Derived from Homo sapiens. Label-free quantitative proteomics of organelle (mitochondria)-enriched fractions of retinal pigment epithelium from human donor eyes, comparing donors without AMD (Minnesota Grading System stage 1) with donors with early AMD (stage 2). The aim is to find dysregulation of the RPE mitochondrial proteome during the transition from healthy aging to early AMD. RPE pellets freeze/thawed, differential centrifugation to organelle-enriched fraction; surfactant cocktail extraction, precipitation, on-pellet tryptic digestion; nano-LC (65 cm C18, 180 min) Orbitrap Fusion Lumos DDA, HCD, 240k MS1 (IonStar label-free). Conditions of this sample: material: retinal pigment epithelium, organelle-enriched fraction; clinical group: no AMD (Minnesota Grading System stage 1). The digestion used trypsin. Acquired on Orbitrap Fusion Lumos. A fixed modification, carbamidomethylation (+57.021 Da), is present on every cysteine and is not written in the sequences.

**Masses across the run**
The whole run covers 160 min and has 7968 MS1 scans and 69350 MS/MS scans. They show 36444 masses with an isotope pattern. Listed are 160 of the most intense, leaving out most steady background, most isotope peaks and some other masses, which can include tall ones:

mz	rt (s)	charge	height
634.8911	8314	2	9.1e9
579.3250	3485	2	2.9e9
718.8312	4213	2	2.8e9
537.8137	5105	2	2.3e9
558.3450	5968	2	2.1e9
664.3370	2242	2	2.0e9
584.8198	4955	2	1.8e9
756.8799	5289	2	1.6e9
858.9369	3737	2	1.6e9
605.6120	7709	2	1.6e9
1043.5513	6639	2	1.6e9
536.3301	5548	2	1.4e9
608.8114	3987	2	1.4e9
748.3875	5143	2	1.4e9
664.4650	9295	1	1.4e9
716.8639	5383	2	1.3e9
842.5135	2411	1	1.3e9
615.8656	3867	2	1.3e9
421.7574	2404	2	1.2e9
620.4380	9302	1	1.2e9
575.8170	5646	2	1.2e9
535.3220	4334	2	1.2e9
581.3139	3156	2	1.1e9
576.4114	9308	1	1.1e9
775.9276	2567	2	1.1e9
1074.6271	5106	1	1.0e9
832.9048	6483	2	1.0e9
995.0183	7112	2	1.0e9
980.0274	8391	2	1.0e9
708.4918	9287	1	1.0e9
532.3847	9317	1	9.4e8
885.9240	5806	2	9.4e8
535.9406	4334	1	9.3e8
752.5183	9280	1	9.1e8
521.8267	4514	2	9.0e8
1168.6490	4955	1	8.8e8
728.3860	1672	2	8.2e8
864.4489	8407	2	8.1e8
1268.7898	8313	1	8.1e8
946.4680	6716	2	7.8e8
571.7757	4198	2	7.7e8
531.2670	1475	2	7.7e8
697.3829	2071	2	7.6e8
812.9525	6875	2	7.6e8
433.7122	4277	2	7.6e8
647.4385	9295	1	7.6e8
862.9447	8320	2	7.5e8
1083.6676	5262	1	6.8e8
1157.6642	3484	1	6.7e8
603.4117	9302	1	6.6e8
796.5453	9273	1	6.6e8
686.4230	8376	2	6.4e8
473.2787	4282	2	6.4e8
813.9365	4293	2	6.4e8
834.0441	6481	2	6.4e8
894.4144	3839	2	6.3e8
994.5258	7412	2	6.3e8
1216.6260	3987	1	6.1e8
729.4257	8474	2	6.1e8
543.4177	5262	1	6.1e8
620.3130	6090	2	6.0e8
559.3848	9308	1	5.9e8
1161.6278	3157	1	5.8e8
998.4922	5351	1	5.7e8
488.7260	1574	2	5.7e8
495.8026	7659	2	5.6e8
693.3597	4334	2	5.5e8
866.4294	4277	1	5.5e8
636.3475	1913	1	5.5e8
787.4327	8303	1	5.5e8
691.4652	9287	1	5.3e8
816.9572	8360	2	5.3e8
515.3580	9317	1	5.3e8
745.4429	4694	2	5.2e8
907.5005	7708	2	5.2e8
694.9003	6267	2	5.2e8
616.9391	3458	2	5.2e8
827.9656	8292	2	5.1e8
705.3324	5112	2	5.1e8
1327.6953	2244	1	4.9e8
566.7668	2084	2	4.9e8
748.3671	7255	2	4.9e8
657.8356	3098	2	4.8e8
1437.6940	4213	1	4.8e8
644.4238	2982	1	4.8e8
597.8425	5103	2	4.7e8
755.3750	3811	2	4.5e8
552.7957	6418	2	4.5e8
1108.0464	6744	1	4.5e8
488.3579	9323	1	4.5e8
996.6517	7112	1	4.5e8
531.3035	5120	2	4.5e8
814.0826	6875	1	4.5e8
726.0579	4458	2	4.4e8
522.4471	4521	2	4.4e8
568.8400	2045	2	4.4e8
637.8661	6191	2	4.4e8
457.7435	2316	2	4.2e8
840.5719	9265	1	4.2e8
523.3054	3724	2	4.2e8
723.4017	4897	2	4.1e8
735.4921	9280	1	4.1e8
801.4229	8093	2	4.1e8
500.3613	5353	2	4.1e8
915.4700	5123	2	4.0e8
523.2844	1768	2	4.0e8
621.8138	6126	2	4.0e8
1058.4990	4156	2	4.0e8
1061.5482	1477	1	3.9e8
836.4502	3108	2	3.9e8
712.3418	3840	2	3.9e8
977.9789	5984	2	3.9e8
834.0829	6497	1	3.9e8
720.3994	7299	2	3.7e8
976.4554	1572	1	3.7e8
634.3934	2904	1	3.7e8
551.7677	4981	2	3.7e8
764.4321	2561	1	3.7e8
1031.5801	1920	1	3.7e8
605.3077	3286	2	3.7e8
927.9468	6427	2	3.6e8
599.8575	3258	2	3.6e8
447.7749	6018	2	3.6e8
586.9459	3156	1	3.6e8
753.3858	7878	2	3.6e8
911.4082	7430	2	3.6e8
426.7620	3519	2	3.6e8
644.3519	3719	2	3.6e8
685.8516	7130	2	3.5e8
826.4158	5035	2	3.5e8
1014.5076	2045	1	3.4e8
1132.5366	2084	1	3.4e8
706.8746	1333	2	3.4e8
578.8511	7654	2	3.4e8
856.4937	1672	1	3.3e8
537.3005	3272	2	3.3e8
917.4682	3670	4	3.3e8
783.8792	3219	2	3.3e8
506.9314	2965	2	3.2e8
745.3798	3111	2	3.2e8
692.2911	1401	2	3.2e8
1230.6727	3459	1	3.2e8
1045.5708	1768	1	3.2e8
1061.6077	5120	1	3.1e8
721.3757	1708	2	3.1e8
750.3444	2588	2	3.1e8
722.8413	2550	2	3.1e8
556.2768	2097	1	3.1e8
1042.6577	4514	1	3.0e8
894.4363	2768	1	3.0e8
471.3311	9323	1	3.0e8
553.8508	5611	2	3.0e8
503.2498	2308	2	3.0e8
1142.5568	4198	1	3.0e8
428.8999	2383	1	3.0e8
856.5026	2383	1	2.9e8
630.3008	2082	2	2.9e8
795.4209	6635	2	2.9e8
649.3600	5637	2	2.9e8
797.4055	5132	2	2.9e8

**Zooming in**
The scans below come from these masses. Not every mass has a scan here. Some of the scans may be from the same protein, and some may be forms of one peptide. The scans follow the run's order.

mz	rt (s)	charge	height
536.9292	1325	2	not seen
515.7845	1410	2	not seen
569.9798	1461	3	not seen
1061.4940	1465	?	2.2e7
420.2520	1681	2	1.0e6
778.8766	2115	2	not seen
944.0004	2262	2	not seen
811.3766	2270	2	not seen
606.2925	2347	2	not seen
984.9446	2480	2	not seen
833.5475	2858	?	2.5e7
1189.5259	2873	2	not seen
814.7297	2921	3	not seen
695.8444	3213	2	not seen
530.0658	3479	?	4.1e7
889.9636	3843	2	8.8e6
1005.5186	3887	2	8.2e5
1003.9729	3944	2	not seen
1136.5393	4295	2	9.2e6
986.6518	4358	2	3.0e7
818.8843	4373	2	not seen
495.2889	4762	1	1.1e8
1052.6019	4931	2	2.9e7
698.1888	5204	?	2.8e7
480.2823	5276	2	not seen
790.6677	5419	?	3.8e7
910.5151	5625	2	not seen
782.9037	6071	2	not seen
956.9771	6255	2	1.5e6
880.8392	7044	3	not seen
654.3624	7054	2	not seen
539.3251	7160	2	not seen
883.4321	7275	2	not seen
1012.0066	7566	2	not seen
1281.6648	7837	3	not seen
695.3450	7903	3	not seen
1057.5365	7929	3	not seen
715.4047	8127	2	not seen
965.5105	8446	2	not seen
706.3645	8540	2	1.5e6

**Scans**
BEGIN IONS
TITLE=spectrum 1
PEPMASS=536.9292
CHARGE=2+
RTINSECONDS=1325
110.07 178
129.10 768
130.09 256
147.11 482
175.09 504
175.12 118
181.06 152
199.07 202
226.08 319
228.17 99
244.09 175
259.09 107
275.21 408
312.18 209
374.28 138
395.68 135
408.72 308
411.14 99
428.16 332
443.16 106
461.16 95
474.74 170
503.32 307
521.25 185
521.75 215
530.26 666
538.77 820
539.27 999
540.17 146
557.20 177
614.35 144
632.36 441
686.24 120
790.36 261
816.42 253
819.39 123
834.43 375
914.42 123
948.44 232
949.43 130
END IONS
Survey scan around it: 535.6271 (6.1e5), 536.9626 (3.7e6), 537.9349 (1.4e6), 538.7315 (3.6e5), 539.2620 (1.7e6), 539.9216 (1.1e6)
Proposed sequence: no confident match

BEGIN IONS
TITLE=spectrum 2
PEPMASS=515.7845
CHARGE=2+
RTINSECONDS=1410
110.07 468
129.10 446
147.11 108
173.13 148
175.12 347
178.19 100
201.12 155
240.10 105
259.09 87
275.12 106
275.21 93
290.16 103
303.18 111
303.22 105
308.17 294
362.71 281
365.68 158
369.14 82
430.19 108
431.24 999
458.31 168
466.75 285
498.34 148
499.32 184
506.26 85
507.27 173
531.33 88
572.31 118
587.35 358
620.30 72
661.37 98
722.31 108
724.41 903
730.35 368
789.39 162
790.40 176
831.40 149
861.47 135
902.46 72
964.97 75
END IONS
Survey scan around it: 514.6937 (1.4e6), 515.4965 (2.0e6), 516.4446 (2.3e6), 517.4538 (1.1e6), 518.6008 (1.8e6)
Proposed sequence: KIQTEQQR
Probability: 0.90
Runners-up: nothing close
Peak labels: {"175.12": "y1", "303.18": "y2", "431.24": "y3", "507.27": "precursor-NH3^2+", "789.39": "y6", "902.46": "y7"}

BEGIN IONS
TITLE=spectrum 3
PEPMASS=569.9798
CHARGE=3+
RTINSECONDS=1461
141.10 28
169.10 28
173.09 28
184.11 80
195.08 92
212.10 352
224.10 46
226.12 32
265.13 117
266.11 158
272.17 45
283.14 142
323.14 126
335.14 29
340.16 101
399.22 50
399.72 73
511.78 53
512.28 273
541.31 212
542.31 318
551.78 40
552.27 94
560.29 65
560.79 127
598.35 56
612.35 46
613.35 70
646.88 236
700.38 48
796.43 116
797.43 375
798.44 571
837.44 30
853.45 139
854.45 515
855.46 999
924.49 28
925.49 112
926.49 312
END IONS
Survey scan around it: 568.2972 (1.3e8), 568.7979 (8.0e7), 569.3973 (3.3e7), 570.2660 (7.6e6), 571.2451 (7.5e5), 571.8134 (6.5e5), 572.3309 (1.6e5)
Proposed sequence: EATNPPVIQEEKPKK
Probability: 0.60
Runners-up: nothing close
Peak labels: {"173.09": "a2", "541.31": "y9-NH3^2+", "598.35": "y10^2+", "646.88": "y11^2+"}

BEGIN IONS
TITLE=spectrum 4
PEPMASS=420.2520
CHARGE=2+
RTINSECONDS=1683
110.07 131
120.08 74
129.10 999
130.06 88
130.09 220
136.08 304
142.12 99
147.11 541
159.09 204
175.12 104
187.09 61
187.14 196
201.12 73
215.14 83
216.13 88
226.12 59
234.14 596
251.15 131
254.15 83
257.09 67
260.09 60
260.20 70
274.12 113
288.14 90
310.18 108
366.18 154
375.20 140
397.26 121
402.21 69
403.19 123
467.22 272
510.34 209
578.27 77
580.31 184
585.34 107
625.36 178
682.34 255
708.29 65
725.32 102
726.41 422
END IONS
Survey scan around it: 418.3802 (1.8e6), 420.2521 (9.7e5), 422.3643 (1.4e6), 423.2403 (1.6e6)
Proposed sequence: ITDIHIK
Probability: 0.99
Runners-up: nothing close
Peak labels: {"110.07": "Imm-H", "129.10": "y1-H2O", "130.09": "y1-NH3", "147.11": "y1", "187.14": "a2", "215.14": "b2", "260.20": "y2", "366.18": "internal DIH", "397.26": "y3", "467.22": "internal TDIH", "510.34": "y4", "580.31": "b5", "625.36": "y5", "726.41": "y6"}

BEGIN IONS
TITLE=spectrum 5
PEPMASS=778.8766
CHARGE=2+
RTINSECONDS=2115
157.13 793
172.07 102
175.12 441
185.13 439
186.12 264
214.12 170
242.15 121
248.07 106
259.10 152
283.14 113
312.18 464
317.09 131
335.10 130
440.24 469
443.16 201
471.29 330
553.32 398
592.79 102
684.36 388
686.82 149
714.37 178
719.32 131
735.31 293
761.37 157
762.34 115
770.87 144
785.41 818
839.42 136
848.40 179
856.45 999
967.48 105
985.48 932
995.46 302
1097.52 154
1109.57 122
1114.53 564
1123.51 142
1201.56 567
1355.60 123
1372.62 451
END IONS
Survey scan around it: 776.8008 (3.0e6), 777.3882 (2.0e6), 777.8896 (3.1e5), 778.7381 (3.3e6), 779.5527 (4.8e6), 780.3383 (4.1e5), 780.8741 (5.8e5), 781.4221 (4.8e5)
Proposed sequence: ALGNSEEATMLQHR
Probability: 0.99
Runners-up: nothing close
Peak labels: {"157.13": "a2", "172.07": "internal GN", "175.12": "y1", "185.13": "b2", "242.15": "b3", "259.10": "internal GNS", "312.18": "y2", "440.24": "y3", "553.32": "y4", "684.36": "y5", "686.82": "y12^2+", "785.41": "y6", "839.42": "y7-NH3", "856.45": "y7", "967.48": "y8-H2O", "985.48": "y8", "1114.53": "y9", "1201.56": "y10", "1355.60": "y12-NH3", "1372.62": "y12"}

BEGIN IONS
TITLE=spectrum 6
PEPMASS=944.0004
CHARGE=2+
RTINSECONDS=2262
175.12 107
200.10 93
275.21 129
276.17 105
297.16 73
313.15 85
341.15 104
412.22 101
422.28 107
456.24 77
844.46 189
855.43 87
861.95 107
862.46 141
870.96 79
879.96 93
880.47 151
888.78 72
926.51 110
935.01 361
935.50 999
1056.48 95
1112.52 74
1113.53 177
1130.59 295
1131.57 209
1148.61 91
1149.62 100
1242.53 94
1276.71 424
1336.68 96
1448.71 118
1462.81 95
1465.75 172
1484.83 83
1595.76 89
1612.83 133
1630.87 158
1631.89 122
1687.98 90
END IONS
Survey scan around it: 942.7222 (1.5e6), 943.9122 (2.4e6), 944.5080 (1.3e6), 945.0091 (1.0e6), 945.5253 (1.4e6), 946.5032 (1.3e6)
Proposed sequence: QAGPASVPLRTEEEFKK
Probability: 0.99
Runners-up: nothing close
Peak labels: {"200.10": "b2", "275.21": "y2", "276.17": "internal FK", "297.16": "internal AGPA", "422.28": "y3", "844.46": "y15^2+", "861.95": "b16-H2O^2+", "862.46": "b16-NH3^2+", "870.96": "b16^2+", "879.96": "y16^2+", "880.47": "y16^2+ M+1", "935.01": "precursor-H2O^2+", "935.50": "precursor-NH3^2+", "1276.71": "y10", "1336.68": "b13", "1448.71": "b14-NH3", "1462.81": "y12", "1465.75": "b14", "1595.76": "b15-NH3", "1612.83": "b15", "1630.87": "y14"}

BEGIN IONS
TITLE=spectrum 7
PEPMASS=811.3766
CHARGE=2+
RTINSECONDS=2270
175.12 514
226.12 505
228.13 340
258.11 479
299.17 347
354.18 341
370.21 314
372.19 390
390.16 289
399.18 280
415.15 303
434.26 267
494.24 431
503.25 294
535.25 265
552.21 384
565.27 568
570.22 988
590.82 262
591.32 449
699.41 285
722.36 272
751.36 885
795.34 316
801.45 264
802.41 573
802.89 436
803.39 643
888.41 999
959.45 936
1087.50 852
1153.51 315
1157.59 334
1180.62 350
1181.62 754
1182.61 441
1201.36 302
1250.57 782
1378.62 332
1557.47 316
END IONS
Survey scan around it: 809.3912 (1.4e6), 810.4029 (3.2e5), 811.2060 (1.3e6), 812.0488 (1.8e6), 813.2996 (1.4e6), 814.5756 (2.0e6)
Proposed sequence: DKQYQAHWAFGDR
Probability: 0.99
Runners-up: nothing close
Peak labels: {"175.12": "y1", "226.12": "b2-H2O", "354.18": "b3-H2O", "372.19": "b3", "494.24": "y4", "535.25": "b4", "565.27": "y5", "751.36": "y6", "888.41": "y7", "959.45": "y8", "1087.50": "y9", "1250.57": "y10", "1378.62": "y11"}

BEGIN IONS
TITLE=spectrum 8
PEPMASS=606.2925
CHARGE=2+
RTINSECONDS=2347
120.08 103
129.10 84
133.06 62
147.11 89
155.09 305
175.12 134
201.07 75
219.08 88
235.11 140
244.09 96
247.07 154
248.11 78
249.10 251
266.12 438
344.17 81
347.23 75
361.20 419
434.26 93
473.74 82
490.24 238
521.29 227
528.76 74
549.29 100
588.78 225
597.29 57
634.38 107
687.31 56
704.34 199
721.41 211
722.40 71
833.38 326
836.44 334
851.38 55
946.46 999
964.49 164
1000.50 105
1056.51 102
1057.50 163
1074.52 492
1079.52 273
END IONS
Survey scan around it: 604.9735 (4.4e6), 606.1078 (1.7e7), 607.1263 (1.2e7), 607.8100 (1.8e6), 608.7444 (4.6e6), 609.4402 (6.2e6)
Proposed sequence: HQLEVDEWR
Probability: 0.99
Runners-up: nothing close
Peak labels: {"175.12": "y1", "248.11": "b2-H2O", "249.10": "b2-NH3", "266.12": "b2", "344.17": "y2-NH3", "361.20": "y2", "490.24": "y3", "528.76": "y8-H2O^2+", "597.29": "precursor-H2O^2+", "687.31": "y5-NH3", "704.34": "y5", "833.38": "y6", "851.38": "b7", "946.46": "y7", "1056.51": "y8-H2O", "1057.50": "y8-NH3", "1074.52": "y8"}
Likely interfering peptide: MDQDSLSSSLK, 2+, precursor 605.78. Ions: y1 147.11, b2 247.07, y3 347.23, y4 434.26, y5 521.29, y6 634.38, y7 721.41, y8 836.44, y9 964.49, y10 1079.52

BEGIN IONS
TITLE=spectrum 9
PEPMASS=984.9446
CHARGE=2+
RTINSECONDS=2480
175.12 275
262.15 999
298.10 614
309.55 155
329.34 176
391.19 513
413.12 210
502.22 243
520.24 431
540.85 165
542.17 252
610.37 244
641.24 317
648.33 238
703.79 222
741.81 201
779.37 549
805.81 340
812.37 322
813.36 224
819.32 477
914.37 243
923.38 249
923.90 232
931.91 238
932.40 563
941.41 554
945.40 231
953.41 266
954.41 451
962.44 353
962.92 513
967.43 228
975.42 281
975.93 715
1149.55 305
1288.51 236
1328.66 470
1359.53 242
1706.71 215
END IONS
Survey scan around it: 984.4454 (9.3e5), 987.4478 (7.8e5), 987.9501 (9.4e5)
Proposed sequence: HCDEVGFNAEEAHNIVK
Probability: 0.90
Runners-up: nothing close
Peak labels: {"298.10": "b2", "413.12": "b3", "542.17": "b4", "610.37": "y5", "641.24": "b5", "805.81": "b14^2+", "975.93": "precursor-H2O^2+", "1288.51": "b11", "1328.66": "y12", "1359.53": "b12", "1706.71": "b15-NH3"}

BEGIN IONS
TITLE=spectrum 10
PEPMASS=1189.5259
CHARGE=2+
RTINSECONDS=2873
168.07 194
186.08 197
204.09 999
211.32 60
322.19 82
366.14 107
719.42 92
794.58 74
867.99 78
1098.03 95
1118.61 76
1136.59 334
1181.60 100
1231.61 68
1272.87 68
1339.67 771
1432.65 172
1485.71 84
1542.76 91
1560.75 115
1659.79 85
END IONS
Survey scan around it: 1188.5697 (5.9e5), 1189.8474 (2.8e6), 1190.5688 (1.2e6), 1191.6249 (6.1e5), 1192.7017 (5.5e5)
Proposed sequence: none found

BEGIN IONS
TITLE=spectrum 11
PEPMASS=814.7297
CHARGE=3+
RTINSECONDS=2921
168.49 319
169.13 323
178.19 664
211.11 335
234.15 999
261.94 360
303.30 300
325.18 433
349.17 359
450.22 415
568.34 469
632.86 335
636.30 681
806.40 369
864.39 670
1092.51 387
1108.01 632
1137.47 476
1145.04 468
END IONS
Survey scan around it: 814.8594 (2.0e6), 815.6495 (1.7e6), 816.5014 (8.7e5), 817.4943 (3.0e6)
Proposed sequence: KVDVSSVPDHLKEQEDWTDSK
Probability: 0.90
Runners-up: nothing close
Peak labels: {"234.15": "y2", "325.18": "b3-H2O", "349.17": "y3", "450.22": "y4", "636.30": "y5", "864.39": "y14^2+", "1108.01": "y19^2+", "1137.47": "y9"}

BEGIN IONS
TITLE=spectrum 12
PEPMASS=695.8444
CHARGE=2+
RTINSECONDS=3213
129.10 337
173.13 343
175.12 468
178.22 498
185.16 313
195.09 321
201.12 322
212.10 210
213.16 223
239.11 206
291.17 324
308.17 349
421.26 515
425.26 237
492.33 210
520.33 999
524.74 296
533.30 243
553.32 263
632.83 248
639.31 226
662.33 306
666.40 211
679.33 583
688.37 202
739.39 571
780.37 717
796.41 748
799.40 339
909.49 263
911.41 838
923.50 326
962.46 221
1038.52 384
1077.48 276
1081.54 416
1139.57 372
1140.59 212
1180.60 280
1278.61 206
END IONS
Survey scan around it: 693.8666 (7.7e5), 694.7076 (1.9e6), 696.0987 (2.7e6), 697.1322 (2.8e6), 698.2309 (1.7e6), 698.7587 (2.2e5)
Proposed sequence: ISLDYHEIEGSK
Probability: 0.99
Runners-up: nothing close
Peak labels: {"129.10": "y1-H2O", "173.13": "a2", "201.12": "b2", "291.17": "y3", "533.30": "y5", "639.31": "y11^2+", "662.33": "y6", "799.40": "y7", "962.46": "y8", "1077.48": "y9"}

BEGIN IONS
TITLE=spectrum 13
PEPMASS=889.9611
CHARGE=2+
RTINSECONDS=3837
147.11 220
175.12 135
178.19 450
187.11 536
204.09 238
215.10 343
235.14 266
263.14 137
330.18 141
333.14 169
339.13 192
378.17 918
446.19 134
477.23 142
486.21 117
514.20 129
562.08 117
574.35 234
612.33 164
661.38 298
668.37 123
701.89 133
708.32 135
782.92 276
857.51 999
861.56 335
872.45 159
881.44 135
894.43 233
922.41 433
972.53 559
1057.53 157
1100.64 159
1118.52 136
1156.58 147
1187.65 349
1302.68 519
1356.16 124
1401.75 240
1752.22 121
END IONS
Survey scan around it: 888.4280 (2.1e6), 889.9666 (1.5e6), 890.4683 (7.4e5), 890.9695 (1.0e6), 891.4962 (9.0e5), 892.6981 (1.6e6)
Proposed sequence: DVYVDSKDPVSSLQVK
Probability: 0.99
Runners-up: nothing close
Peak labels: {"147.11": "y1", "187.11": "a2", "215.10": "b2", "235.14": "internal VY-CO", "263.14": "internal VY", "378.17": "b3", "477.23": "b4", "574.35": "y5", "612.33": "internal PVSSLQ", "661.38": "y6", "782.92": "y14^2+", "857.51": "y8", "881.44": "precursor-NH3^2+", "922.41": "b8", "972.53": "y9", "1100.64": "y10", "1118.52": "b10", "1187.65": "y11", "1302.68": "y12", "1401.75": "y13"}

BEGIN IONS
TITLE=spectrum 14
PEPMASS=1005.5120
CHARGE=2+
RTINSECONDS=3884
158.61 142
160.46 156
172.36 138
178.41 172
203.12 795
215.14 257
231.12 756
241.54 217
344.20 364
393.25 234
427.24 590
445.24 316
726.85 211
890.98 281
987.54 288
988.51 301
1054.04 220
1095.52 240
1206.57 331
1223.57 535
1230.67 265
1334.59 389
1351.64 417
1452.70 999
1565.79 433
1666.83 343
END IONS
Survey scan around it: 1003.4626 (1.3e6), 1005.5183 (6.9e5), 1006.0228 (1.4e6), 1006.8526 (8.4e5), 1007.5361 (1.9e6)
Proposed sequence: MVLTLTQQNDESKEFVK
Probability: 0.99
Runners-up: nothing close
Peak labels: {"203.12": "a2", "215.14": "internal LT", "231.12": "b2", "344.20": "b3", "393.25": "y3", "427.24": "b4-H2O", "445.24": "b4", "726.85": "y12^2+", "1095.52": "y9", "1206.57": "y10-NH3", "1223.57": "y10", "1351.64": "y11", "1452.70": "y12", "1565.79": "y13", "1666.83": "y14"}

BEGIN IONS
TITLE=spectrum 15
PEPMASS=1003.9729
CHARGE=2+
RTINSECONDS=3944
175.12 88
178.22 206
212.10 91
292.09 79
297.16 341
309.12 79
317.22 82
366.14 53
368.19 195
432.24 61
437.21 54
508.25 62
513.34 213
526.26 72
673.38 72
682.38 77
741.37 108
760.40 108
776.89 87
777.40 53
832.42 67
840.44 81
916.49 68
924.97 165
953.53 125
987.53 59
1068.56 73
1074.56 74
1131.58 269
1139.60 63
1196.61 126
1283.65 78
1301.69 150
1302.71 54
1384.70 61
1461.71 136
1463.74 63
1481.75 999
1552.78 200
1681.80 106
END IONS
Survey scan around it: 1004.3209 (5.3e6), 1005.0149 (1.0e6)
Proposed sequence: NPNGYCGLGGTGVSCPVGIK
Probability: 0.99
Runners-up: nothing close
Peak labels: {"212.10": "b2", "309.12": "b3-NH3", "317.22": "y3", "366.14": "b4-NH3", "513.34": "y5", "673.38": "y6", "760.40": "y7", "916.49": "y9", "1074.56": "y11", "1131.58": "y12", "1283.65": "y14-H2O", "1301.69": "y14", "1461.71": "y15", "1681.80": "y17"}
Likely interfering peptide: SAPAQAPTSGADLSAHLWAR, 2+, precursor 1004.00. Ions: y1 175.12, y3 432.24, b6 526.26, y5 682.38, y7 840.44, y8 953.53, y9 1068.56, y10 1139.60, y11 1196.61, y13 1384.70, y14 1481.75, y15 1552.78

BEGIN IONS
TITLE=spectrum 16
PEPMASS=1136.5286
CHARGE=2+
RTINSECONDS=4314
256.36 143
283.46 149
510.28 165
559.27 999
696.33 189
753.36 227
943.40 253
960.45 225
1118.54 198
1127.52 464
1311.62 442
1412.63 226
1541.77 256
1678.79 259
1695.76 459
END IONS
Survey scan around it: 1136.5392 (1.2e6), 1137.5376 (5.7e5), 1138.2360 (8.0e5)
Proposed sequence: DGERKLCTPSMDTTGYGNLR at M+1
Probability: 0.60
Runners-up: nothing close
Peak labels: {"960.45": "b8", "1127.52": "y10", "1311.62": "y12", "1412.63": "y13"}

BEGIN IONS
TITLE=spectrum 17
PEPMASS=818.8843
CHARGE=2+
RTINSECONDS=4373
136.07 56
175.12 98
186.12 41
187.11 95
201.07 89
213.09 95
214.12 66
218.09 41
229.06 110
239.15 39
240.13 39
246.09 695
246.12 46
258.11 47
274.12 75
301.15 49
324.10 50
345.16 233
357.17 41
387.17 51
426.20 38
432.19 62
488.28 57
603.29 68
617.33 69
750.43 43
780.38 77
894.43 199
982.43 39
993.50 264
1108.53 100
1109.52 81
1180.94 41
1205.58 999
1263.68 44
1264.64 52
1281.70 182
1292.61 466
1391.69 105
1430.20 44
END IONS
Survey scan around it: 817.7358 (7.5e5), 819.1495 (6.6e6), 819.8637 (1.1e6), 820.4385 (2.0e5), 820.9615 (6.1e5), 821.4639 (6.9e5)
Proposed sequence: MNVSPDVNYEELAR
Probability: 0.99
Runners-up: nothing close
Peak labels: {"136.07": "Imm-Y", "175.12": "y1", "186.12": "internal NV-CO", "187.11": "internal VS", "213.09": "internal PD", "214.12": "internal NV", "218.09": "a2", "229.06": "b2-NH3", "246.09": "b2", "301.15": "internal NVS", "345.16": "b3", "426.20": "internal PDVN", "432.19": "b4", "488.28": "y4", "603.29": "y10^2+", "617.33": "y5", "780.38": "y6", "894.43": "y7", "993.50": "y8", "1108.53": "y9", "1205.58": "y10", "1292.61": "y11", "1391.69": "y12"}

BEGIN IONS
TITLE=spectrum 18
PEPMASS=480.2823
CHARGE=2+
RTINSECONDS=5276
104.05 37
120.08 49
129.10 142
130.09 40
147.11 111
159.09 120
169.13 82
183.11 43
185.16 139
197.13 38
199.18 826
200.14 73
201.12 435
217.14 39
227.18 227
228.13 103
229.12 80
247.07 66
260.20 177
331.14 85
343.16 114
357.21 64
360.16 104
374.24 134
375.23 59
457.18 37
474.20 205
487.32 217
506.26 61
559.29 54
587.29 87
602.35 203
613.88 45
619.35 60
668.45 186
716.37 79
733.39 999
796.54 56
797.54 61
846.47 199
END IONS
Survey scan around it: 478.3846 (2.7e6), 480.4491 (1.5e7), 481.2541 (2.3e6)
Proposed sequence: LLMDINLK
Probability: 0.99
Runners-up: nothing close
Peak labels: {"104.05": "Imm-M", "129.10": "y1-H2O", "130.09": "y1-NH3", "147.11": "y1", "199.18": "a2", "200.14": "internal IN-CO", "201.12": "internal DI-CO", "227.18": "b2", "228.13": "internal IN", "229.12": "internal DI", "247.07": "internal MD", "260.20": "y2", "343.16": "internal DIN", "357.21": "y3-NH3", "360.16": "internal LMD", "374.24": "y3", "474.20": "internal MDIN", "487.32": "y4", "602.35": "y5", "716.37": "y6-NH3", "733.39": "y6", "846.47": "y7"}

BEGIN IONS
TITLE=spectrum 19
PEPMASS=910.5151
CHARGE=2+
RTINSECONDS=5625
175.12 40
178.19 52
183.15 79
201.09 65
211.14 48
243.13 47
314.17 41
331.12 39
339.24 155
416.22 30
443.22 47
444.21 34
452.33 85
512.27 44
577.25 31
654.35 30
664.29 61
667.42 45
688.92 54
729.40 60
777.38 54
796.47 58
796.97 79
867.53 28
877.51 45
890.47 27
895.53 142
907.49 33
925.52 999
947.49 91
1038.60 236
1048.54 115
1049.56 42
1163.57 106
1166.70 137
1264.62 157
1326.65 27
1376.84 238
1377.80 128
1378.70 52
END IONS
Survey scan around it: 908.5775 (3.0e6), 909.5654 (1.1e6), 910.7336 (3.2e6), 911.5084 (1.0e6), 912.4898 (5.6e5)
Proposed sequence: LDSGAPIKIPVGPETLGR
Probability: 0.90
Runners-up: nothing close
Peak labels: {"175.12": "y1", "183.15": "internal PI-CO", "211.14": "internal PI", "339.24": "internal PIK", "416.22": "a5", "444.21": "b5", "452.33": "internal PIKI", "654.35": "b7", "688.92": "y13^2+", "729.40": "y7", "796.47": "y16^2+", "796.97": "y16^2+ M+1", "867.53": "a9", "895.53": "b9", "925.52": "y9", "1038.60": "y10", "1166.70": "y11", "1376.84": "y13"}

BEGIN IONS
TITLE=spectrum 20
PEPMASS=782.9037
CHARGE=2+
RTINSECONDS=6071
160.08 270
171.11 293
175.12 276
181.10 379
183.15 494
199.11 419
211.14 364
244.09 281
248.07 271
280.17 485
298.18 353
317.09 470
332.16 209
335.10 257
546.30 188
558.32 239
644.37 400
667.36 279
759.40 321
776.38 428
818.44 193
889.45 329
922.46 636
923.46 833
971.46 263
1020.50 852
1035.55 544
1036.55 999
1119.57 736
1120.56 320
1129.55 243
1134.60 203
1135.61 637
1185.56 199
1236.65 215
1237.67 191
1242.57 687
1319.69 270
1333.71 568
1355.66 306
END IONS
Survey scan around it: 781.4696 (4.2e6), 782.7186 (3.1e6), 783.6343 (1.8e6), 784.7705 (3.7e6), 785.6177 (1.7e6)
Proposed sequence: MTPTVLYDVQELR
Probability: 0.99
Runners-up: nothing close
Peak labels: {"175.12": "y1", "280.17": "internal PTV-H2O", "298.18": "internal PTV", "644.37": "y5", "759.40": "y6", "922.46": "y7", "1020.50": "b9", "1035.55": "y8", "1134.60": "y9"}
Likely interfering peptide: SCSIVMLTELEER, 2+, precursor 783.88. Ions: b2 248.07, b3 335.10, y6 776.38, y7 889.45, y9 1119.57

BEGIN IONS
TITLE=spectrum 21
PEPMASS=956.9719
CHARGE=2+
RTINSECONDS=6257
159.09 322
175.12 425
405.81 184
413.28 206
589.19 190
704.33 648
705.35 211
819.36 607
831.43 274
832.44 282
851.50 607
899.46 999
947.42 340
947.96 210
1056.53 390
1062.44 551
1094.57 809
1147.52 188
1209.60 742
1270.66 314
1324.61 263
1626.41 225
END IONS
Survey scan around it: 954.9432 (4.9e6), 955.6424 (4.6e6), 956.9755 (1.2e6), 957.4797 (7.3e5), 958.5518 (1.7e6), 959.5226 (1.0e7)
Proposed sequence: DRFGIDDQDYLVSLTR
Probability: 0.90
Runners-up: nothing close
Peak labels: {"175.12": "y1", "704.33": "b6", "819.36": "b7", "851.50": "y7", "899.46": "y15^2+", "947.42": "b8", "947.96": "precursor-H2O^2+", "1062.44": "b9", "1094.57": "y9", "1209.60": "y10", "1324.61": "y11"}

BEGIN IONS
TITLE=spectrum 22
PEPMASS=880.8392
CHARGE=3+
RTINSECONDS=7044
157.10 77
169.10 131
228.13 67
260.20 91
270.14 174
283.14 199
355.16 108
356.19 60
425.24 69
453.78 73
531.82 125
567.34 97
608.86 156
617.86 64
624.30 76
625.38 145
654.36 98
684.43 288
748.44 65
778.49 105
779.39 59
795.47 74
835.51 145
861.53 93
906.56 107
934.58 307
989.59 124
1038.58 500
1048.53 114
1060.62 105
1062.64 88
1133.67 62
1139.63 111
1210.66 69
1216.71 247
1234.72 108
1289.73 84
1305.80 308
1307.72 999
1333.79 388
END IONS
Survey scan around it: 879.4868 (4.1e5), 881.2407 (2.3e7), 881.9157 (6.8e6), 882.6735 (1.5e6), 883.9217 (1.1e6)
Proposed sequence: GVAGALRPLVQATVPATPEQPVLDLK
Probability: 0.99
Runners-up: nothing close
Peak labels: {"157.10": "b2", "169.10": "internal PA", "228.13": "b3", "260.20": "y2", "270.14": "internal PAT", "355.16": "internal PEQ", "356.19": "b5", "425.24": "internal PVLD", "531.82": "b11^2+", "567.34": "b12^2+", "608.86": "b13-H2O^2+", "617.86": "b13^2+", "624.30": "internal PATPEQ", "625.38": "b7", "654.36": "y12^2+", "684.43": "y6", "795.47": "y7-NH3", "835.51": "b9", "934.58": "b10", "1038.58": "y9", "1062.64": "b11", "1133.67": "b12", "1139.63": "y10", "1210.66": "y11", "1216.71": "b13-H2O", "1234.72": "b13", "1305.80": "a14", "1307.72": "y12", "1333.79": "b14"}

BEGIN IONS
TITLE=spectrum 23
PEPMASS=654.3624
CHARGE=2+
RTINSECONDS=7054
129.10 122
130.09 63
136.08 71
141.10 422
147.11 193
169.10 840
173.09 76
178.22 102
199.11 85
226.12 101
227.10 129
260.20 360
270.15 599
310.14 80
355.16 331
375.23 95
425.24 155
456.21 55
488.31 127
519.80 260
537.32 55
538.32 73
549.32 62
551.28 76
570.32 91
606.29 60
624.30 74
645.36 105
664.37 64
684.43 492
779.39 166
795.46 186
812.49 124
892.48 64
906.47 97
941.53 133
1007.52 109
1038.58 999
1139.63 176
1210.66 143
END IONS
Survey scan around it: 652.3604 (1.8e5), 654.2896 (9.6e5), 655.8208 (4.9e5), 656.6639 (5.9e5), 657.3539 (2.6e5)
Compared with scan 22, the neutral mass is about 1332.79 Da lighter. The peaks in common include that scan's y2, y6, y9, y10 and y11.
Proposed sequence: PATPEQPVLDLK
Probability: 0.99
Runners-up: nothing close
Peak labels: {"129.10": "y1-H2O", "130.09": "y1-NH3", "141.10": "a2", "147.11": "y1", "169.10": "b2", "173.09": "internal AT", "199.11": "internal TP", "226.12": "internal QP", "227.10": "internal PE", "260.20": "y2", "270.15": "b3", "355.16": "internal PEQ", "375.23": "y3", "425.24": "internal PVLD", "456.21": "internal TPEQ", "488.31": "y4", "519.80": "y9^2+", "538.32": "internal PVLDL", "551.28": "internal PEQPV", "570.32": "y10^2+", "606.29": "b6-H2O", "624.30": "b6", "645.36": "precursor-H2O^2+", "664.37": "internal PEQPVL", "684.43": "y6", "795.46": "y7-NH3", "812.49": "y7", "941.53": "y8", "1038.58": "y9", "1139.63": "y10", "1210.66": "y11"}

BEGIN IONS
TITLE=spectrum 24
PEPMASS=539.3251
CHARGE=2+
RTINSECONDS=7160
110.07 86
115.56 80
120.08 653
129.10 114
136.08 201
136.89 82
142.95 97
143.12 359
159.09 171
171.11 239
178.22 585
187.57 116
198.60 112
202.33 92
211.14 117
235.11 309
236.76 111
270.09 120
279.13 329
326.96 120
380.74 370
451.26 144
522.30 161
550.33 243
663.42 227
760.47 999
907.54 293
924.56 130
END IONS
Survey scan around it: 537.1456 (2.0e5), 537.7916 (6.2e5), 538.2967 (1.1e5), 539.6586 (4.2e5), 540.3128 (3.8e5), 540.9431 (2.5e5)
Proposed sequence: AVFPLLYVR
Probability: 0.99
Runners-up: nothing close
Peak labels: {"120.08": "Imm-F", "136.08": "Imm-Y", "143.12": "a2", "171.11": "b2", "211.14": "internal PL", "380.74": "y6^2+", "550.33": "y4", "663.42": "y5", "760.47": "y6", "907.54": "y7"}

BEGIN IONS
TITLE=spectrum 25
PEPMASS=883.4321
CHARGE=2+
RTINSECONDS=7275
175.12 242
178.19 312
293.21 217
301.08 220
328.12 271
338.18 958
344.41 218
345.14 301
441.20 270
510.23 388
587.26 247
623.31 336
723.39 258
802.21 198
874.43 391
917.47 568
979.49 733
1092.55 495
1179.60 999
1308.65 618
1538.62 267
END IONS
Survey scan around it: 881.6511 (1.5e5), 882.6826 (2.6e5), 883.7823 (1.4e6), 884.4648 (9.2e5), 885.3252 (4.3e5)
Proposed sequence: QSELESIQEVLGDYR
Probability: 0.99
Runners-up: nothing close
Peak labels: {"175.12": "y1", "328.12": "b3-NH3", "338.18": "y2", "345.14": "b3", "441.20": "b4-NH3", "510.23": "y4", "587.26": "b5", "623.31": "y5", "874.43": "precursor-H2O^2+", "979.49": "y8", "1092.55": "y9", "1179.60": "y10", "1308.65": "y11"}

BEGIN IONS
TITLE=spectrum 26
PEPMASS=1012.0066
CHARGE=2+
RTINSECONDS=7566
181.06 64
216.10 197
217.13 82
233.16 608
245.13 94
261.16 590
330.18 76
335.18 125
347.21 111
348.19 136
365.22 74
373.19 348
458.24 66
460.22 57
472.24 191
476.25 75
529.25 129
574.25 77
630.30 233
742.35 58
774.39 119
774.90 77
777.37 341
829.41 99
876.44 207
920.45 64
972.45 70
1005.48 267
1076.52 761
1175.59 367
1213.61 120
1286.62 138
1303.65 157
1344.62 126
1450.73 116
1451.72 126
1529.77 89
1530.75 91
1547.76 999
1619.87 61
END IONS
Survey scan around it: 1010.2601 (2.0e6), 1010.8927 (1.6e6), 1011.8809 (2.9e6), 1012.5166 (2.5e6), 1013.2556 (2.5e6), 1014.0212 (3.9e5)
Proposed sequence: FLSQPFQVAEVFTGHMGK
Probability: 0.99
Runners-up: nothing close
Peak labels: {"216.10": "internal SQ", "217.13": "internal PF-CO", "233.16": "a2", "245.13": "internal PF", "261.16": "b2", "330.18": "b3-H2O", "335.18": "y3", "348.19": "b3", "373.19": "internal QPF", "458.24": "b4-H2O", "460.22": "internal SQPF", "476.25": "b4", "529.25": "y5", "630.30": "y6", "774.39": "y14^2+", "777.37": "y7", "829.41": "y15-H2O^2+", "876.44": "y8", "1005.48": "y9", "1076.52": "y10", "1175.59": "y11", "1286.62": "y12-NH3", "1303.65": "y12", "1529.77": "y14-H2O", "1530.75": "y14-NH3", "1547.76": "y14"}

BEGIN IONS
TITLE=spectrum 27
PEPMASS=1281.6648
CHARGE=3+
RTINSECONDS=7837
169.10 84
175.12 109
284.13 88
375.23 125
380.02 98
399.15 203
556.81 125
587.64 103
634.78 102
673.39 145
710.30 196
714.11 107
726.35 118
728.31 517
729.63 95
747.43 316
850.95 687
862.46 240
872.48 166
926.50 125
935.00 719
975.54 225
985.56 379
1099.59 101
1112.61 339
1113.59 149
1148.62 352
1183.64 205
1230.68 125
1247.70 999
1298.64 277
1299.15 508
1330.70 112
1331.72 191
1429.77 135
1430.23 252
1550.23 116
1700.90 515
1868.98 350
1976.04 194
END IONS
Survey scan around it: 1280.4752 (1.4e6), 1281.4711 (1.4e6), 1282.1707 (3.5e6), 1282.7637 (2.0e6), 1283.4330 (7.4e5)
Proposed sequence: KGSITSVQAIYVPADDLTDPAPATTFAHLDATTVLSR
Probability: 0.90
Runners-up: nothing close
Peak labels: {"169.10": "b2-NH3", "175.12": "y1", "375.23": "y3", "399.15": "internal PADD", "556.81": "y10^2+", "673.39": "b7", "747.43": "y7", "850.95": "y16^2+", "862.46": "y8", "872.48": "b9", "926.50": "y18-NH3^2+", "935.00": "y18^2+", "975.54": "y9", "985.56": "b10", "1099.59": "y21^2+", "1112.61": "y10", "1148.62": "b11", "1183.64": "y11", "1230.68": "b12-NH3", "1247.70": "b12", "1298.64": "y25^2+", "1299.15": "y25^2+ M+1", "1330.70": "y12", "1700.90": "y16", "1868.98": "y18"}

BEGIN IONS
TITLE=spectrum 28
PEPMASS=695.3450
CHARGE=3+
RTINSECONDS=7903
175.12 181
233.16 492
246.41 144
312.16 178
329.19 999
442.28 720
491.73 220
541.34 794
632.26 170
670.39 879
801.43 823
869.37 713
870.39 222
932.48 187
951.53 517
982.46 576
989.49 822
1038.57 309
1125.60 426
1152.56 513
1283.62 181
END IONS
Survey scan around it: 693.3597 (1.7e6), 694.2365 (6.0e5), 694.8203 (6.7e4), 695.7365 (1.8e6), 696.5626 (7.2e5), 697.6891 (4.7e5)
Proposed sequence: SNHQSSLDLLGMMEVLPGR
Probability: 0.99
Runners-up: nothing close
Peak labels: {"175.12": "y1", "312.16": "y3-NH3", "329.19": "y3", "442.28": "y4", "491.73": "b9^2+", "541.34": "y5", "670.39": "y6", "801.43": "y7", "869.37": "b8", "932.48": "y8", "982.46": "b9", "989.49": "y9", "1152.56": "b11", "1283.62": "b12"}

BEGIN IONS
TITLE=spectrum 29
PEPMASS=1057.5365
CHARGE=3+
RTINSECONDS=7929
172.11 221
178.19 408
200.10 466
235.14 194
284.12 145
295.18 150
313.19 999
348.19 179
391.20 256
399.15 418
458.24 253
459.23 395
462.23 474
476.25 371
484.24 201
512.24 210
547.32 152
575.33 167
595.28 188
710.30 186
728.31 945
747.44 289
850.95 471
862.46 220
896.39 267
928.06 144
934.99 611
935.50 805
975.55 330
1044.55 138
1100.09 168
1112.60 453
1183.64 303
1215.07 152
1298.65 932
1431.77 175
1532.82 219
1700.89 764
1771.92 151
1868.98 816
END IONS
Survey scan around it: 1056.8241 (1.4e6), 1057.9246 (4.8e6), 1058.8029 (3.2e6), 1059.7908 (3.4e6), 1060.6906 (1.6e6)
Relative to scan 27, this peptide measures about 672.38 Da lighter. Shared peaks include scan 27's y8, y9, y10, y11, y16, y16^2+, y18 and y18^2+. Shifted by that mass: that scan's b9 to 200.10 (b2 here), b11 to 476.25 (b4 here).
Proposed sequence: QAIYVPADDLTDPAPATTFAHLDATTVLSR
Probability: 0.99
Runners-up: nothing close
Peak labels: {"172.11": "a2", "200.10": "b2", "284.12": "internal PAD", "295.18": "b3-H2O", "313.19": "b3", "348.19": "internal AIY", "399.15": "internal PADD", "458.24": "b4-H2O", "459.23": "b4-NH3", "476.25": "b4", "512.24": "internal PADDL", "547.32": "a5", "575.33": "b5", "747.44": "y7", "850.95": "y16^2+", "862.46": "y8", "934.99": "y18^2+", "935.50": "y18^2+ M+1", "975.55": "y9", "1112.60": "y10", "1183.64": "y11", "1298.65": "b25^2+", "1431.77": "y13", "1532.82": "y14", "1700.89": "y16", "1771.92": "y17", "1868.98": "y18"}

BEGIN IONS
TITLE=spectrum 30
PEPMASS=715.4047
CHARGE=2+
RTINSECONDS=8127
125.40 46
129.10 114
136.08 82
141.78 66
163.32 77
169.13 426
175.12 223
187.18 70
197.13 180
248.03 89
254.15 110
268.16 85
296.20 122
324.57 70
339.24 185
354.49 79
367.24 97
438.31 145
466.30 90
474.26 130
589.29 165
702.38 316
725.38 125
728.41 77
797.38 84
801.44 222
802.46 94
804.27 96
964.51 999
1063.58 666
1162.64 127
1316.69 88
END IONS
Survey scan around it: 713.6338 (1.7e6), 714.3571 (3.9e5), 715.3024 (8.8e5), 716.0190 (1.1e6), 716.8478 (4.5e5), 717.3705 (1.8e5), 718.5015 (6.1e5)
Proposed sequence: LGPVVYVLDLADR
Probability: 0.99
Runners-up: nothing close
Peak labels: {"136.08": "Imm-Y", "169.13": "internal PV-CO", "175.12": "y1", "197.13": "internal PV", "254.15": "internal GPV", "268.16": "b3", "296.20": "internal PVV", "339.24": "a4", "367.24": "b4", "438.31": "a5", "466.30": "b5", "474.26": "y4", "589.29": "y5", "702.38": "y6", "801.44": "y7", "964.51": "y8", "1063.58": "y9", "1162.64": "y10"}

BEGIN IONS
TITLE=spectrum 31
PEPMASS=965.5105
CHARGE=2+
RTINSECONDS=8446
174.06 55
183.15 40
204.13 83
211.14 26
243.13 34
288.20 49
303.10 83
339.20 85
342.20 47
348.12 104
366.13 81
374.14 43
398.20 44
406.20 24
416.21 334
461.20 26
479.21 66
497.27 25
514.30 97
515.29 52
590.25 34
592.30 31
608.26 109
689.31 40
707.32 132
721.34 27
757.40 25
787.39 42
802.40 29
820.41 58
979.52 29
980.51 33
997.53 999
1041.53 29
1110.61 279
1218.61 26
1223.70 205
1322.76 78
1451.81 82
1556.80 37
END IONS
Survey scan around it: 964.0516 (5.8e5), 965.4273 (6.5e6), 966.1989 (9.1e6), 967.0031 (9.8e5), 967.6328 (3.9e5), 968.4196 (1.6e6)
Proposed sequence: DSYIEVLLPLGSEPELR
Probability: 0.99
Runners-up: nothing close
Peak labels: {"183.15": "internal LP-CO", "211.14": "internal LP", "243.13": "internal IE", "288.20": "y2", "342.20": "internal IEV", "348.12": "b3-H2O", "366.13": "b3", "406.20": "internal YIE", "461.20": "b4-H2O", "479.21": "b4", "497.27": "y4-NH3", "514.30": "y4", "590.25": "b5-H2O", "608.26": "b5", "689.31": "b6-H2O", "707.32": "b6", "787.39": "y7", "802.40": "b7-H2O", "820.41": "b7", "979.52": "y9-H2O", "980.51": "y9-NH3", "997.53": "y9", "1110.61": "y10", "1223.70": "y11", "1322.76": "y12", "1451.81": "y13"}

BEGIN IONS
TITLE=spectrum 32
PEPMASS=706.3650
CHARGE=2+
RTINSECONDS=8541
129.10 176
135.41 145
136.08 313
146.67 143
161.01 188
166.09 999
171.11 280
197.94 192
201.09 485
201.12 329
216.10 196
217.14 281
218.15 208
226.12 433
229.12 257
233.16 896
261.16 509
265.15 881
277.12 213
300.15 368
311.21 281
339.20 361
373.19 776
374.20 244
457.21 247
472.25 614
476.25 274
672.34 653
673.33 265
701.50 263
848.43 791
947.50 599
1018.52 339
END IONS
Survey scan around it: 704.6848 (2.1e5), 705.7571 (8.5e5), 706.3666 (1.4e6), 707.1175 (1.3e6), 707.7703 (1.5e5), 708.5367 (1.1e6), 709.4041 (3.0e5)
Against scan 26, the neutral mass is about 611.28 Da lighter. Shared peaks include scan 26's b2 and b4. Shifted by that mass: that scan's y7 to 166.09 (y1 here), y8 to 265.15 (y2 here).
Proposed sequence: FLSQPFQVAEVF
Probability: 0.99
Runners-up: nothing close
Peak labels: {"166.09": "y1", "171.11": "internal VA", "201.09": "internal AE", "201.12": "internal LS", "216.10": "internal SQ", "226.12": "internal QP", "229.12": "internal EV", "233.16": "a2", "261.16": "b2", "265.15": "y2", "300.15": "internal VAE", "373.19": "internal QPF", "472.25": "internal PFQV", "476.25": "b4", "672.34": "internal PFQVAE", "848.43": "b7", "947.50": "b8", "1018.52": "b9"}

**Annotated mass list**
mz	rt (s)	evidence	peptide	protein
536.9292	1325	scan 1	not assigned	-
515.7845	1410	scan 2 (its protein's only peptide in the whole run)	KIQTEQQR	AFAP1L2 (rests on one peptide)
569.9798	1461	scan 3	EATNPPVIQEEKPKK (uncertain)	PDIA3, if the peptide is right
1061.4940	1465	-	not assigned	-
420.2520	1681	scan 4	ITDIHIK	VPS13C
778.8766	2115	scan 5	ALGNSEEATMLQHR	UTRN
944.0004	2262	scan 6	QAGPASVPLRTEEEFKK	PDIA3
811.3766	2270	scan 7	DKQYQAHWAFGDR	PRODH
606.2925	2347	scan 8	HQLEVDEWR	RUSF1
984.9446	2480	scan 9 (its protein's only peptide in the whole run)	HCDEVGFNAEEAHNIVK	DYNLT3 (rests on one peptide)
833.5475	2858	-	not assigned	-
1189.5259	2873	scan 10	not assigned	-
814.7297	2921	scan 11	KVDVSSVPDHLKEQEDWTDSK	VPS13C
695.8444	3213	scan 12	ISLDYHEIEGSK	VPS13C
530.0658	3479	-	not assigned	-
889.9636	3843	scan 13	DVYVDSKDPVSSLQVK	NDUFAF4
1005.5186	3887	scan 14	MVLTLTQQNDESKEFVK	PCM1
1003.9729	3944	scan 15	NPNGYCGLGGTGVSCPVGIK	MSRA
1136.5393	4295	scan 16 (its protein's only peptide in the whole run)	DGERKLCTPSMDTTGYGNLR at M+1 (uncertain)	RELN, if the peptide is right (rests on one peptide)
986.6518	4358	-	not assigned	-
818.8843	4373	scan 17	MNVSPDVNYEELAR	PSMC3
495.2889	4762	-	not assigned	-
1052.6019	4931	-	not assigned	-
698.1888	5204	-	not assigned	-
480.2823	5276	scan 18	LLMDINLK	VPS13C
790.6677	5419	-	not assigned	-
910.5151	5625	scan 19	LDSGAPIKIPVGPETLGR	ATP5F1B
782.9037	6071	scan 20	MTPTVLYDVQELR	ANXA4
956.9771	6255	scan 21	DRFGIDDQDYLVSLTR	PIP4K2C
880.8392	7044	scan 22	GVAGALRPLVQATVPATPEQPVLDLK	UQCRFS1 (or a close relative)
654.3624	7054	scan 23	PATPEQPVLDLK	UQCRFS1 (or a close relative)
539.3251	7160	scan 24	AVFPLLYVR	METTL13
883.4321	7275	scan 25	QSELESIQEVLGDYR	MACF1
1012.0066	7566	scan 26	FLSQPFQVAEVFTGHMGK	ATP5F1B
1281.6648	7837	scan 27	KGSITSVQAIYVPADDLTDPAPATTFAHLDATTVLSR	ATP5F1B
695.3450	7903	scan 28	SNHQSSLDLLGMMEVLPGR	AGPAT1
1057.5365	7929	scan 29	QAIYVPADDLTDPAPATTFAHLDATTVLSR	ATP5F1B
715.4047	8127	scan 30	LGPVVYVLDLADR	MARCHF5
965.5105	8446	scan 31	DSYIEVLLPLGSEPELR	ACOT9
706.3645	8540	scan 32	FLSQPFQVAEVF	ATP5F1B

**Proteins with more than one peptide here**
- Scans 4, 11, 12 and 18: 4 peptides of Intermembrane lipid transfer protein VPS13C (VPS13C, Q709C8). These scans cover residues 198-204, 962-973, 1754-1761 and 1907-1927 of its 3753 residues.
- Scans 19, 26, 27, 29 and 32: 5 peptides of ATP synthase F(1) complex subunit beta, mitochondrial (ATP5F1B, P06576). These scans cover residues 126-143, 351-387 and 463-480 of its 529 residues.
- Scans 22 and 23: 2 peptides of Cytochrome b-c1 complex subunit Rieske, mitochondrial (UQCRFS1, P47985). These scans cover residues 21-46 of its 274 residues. Each could also come from a close relative.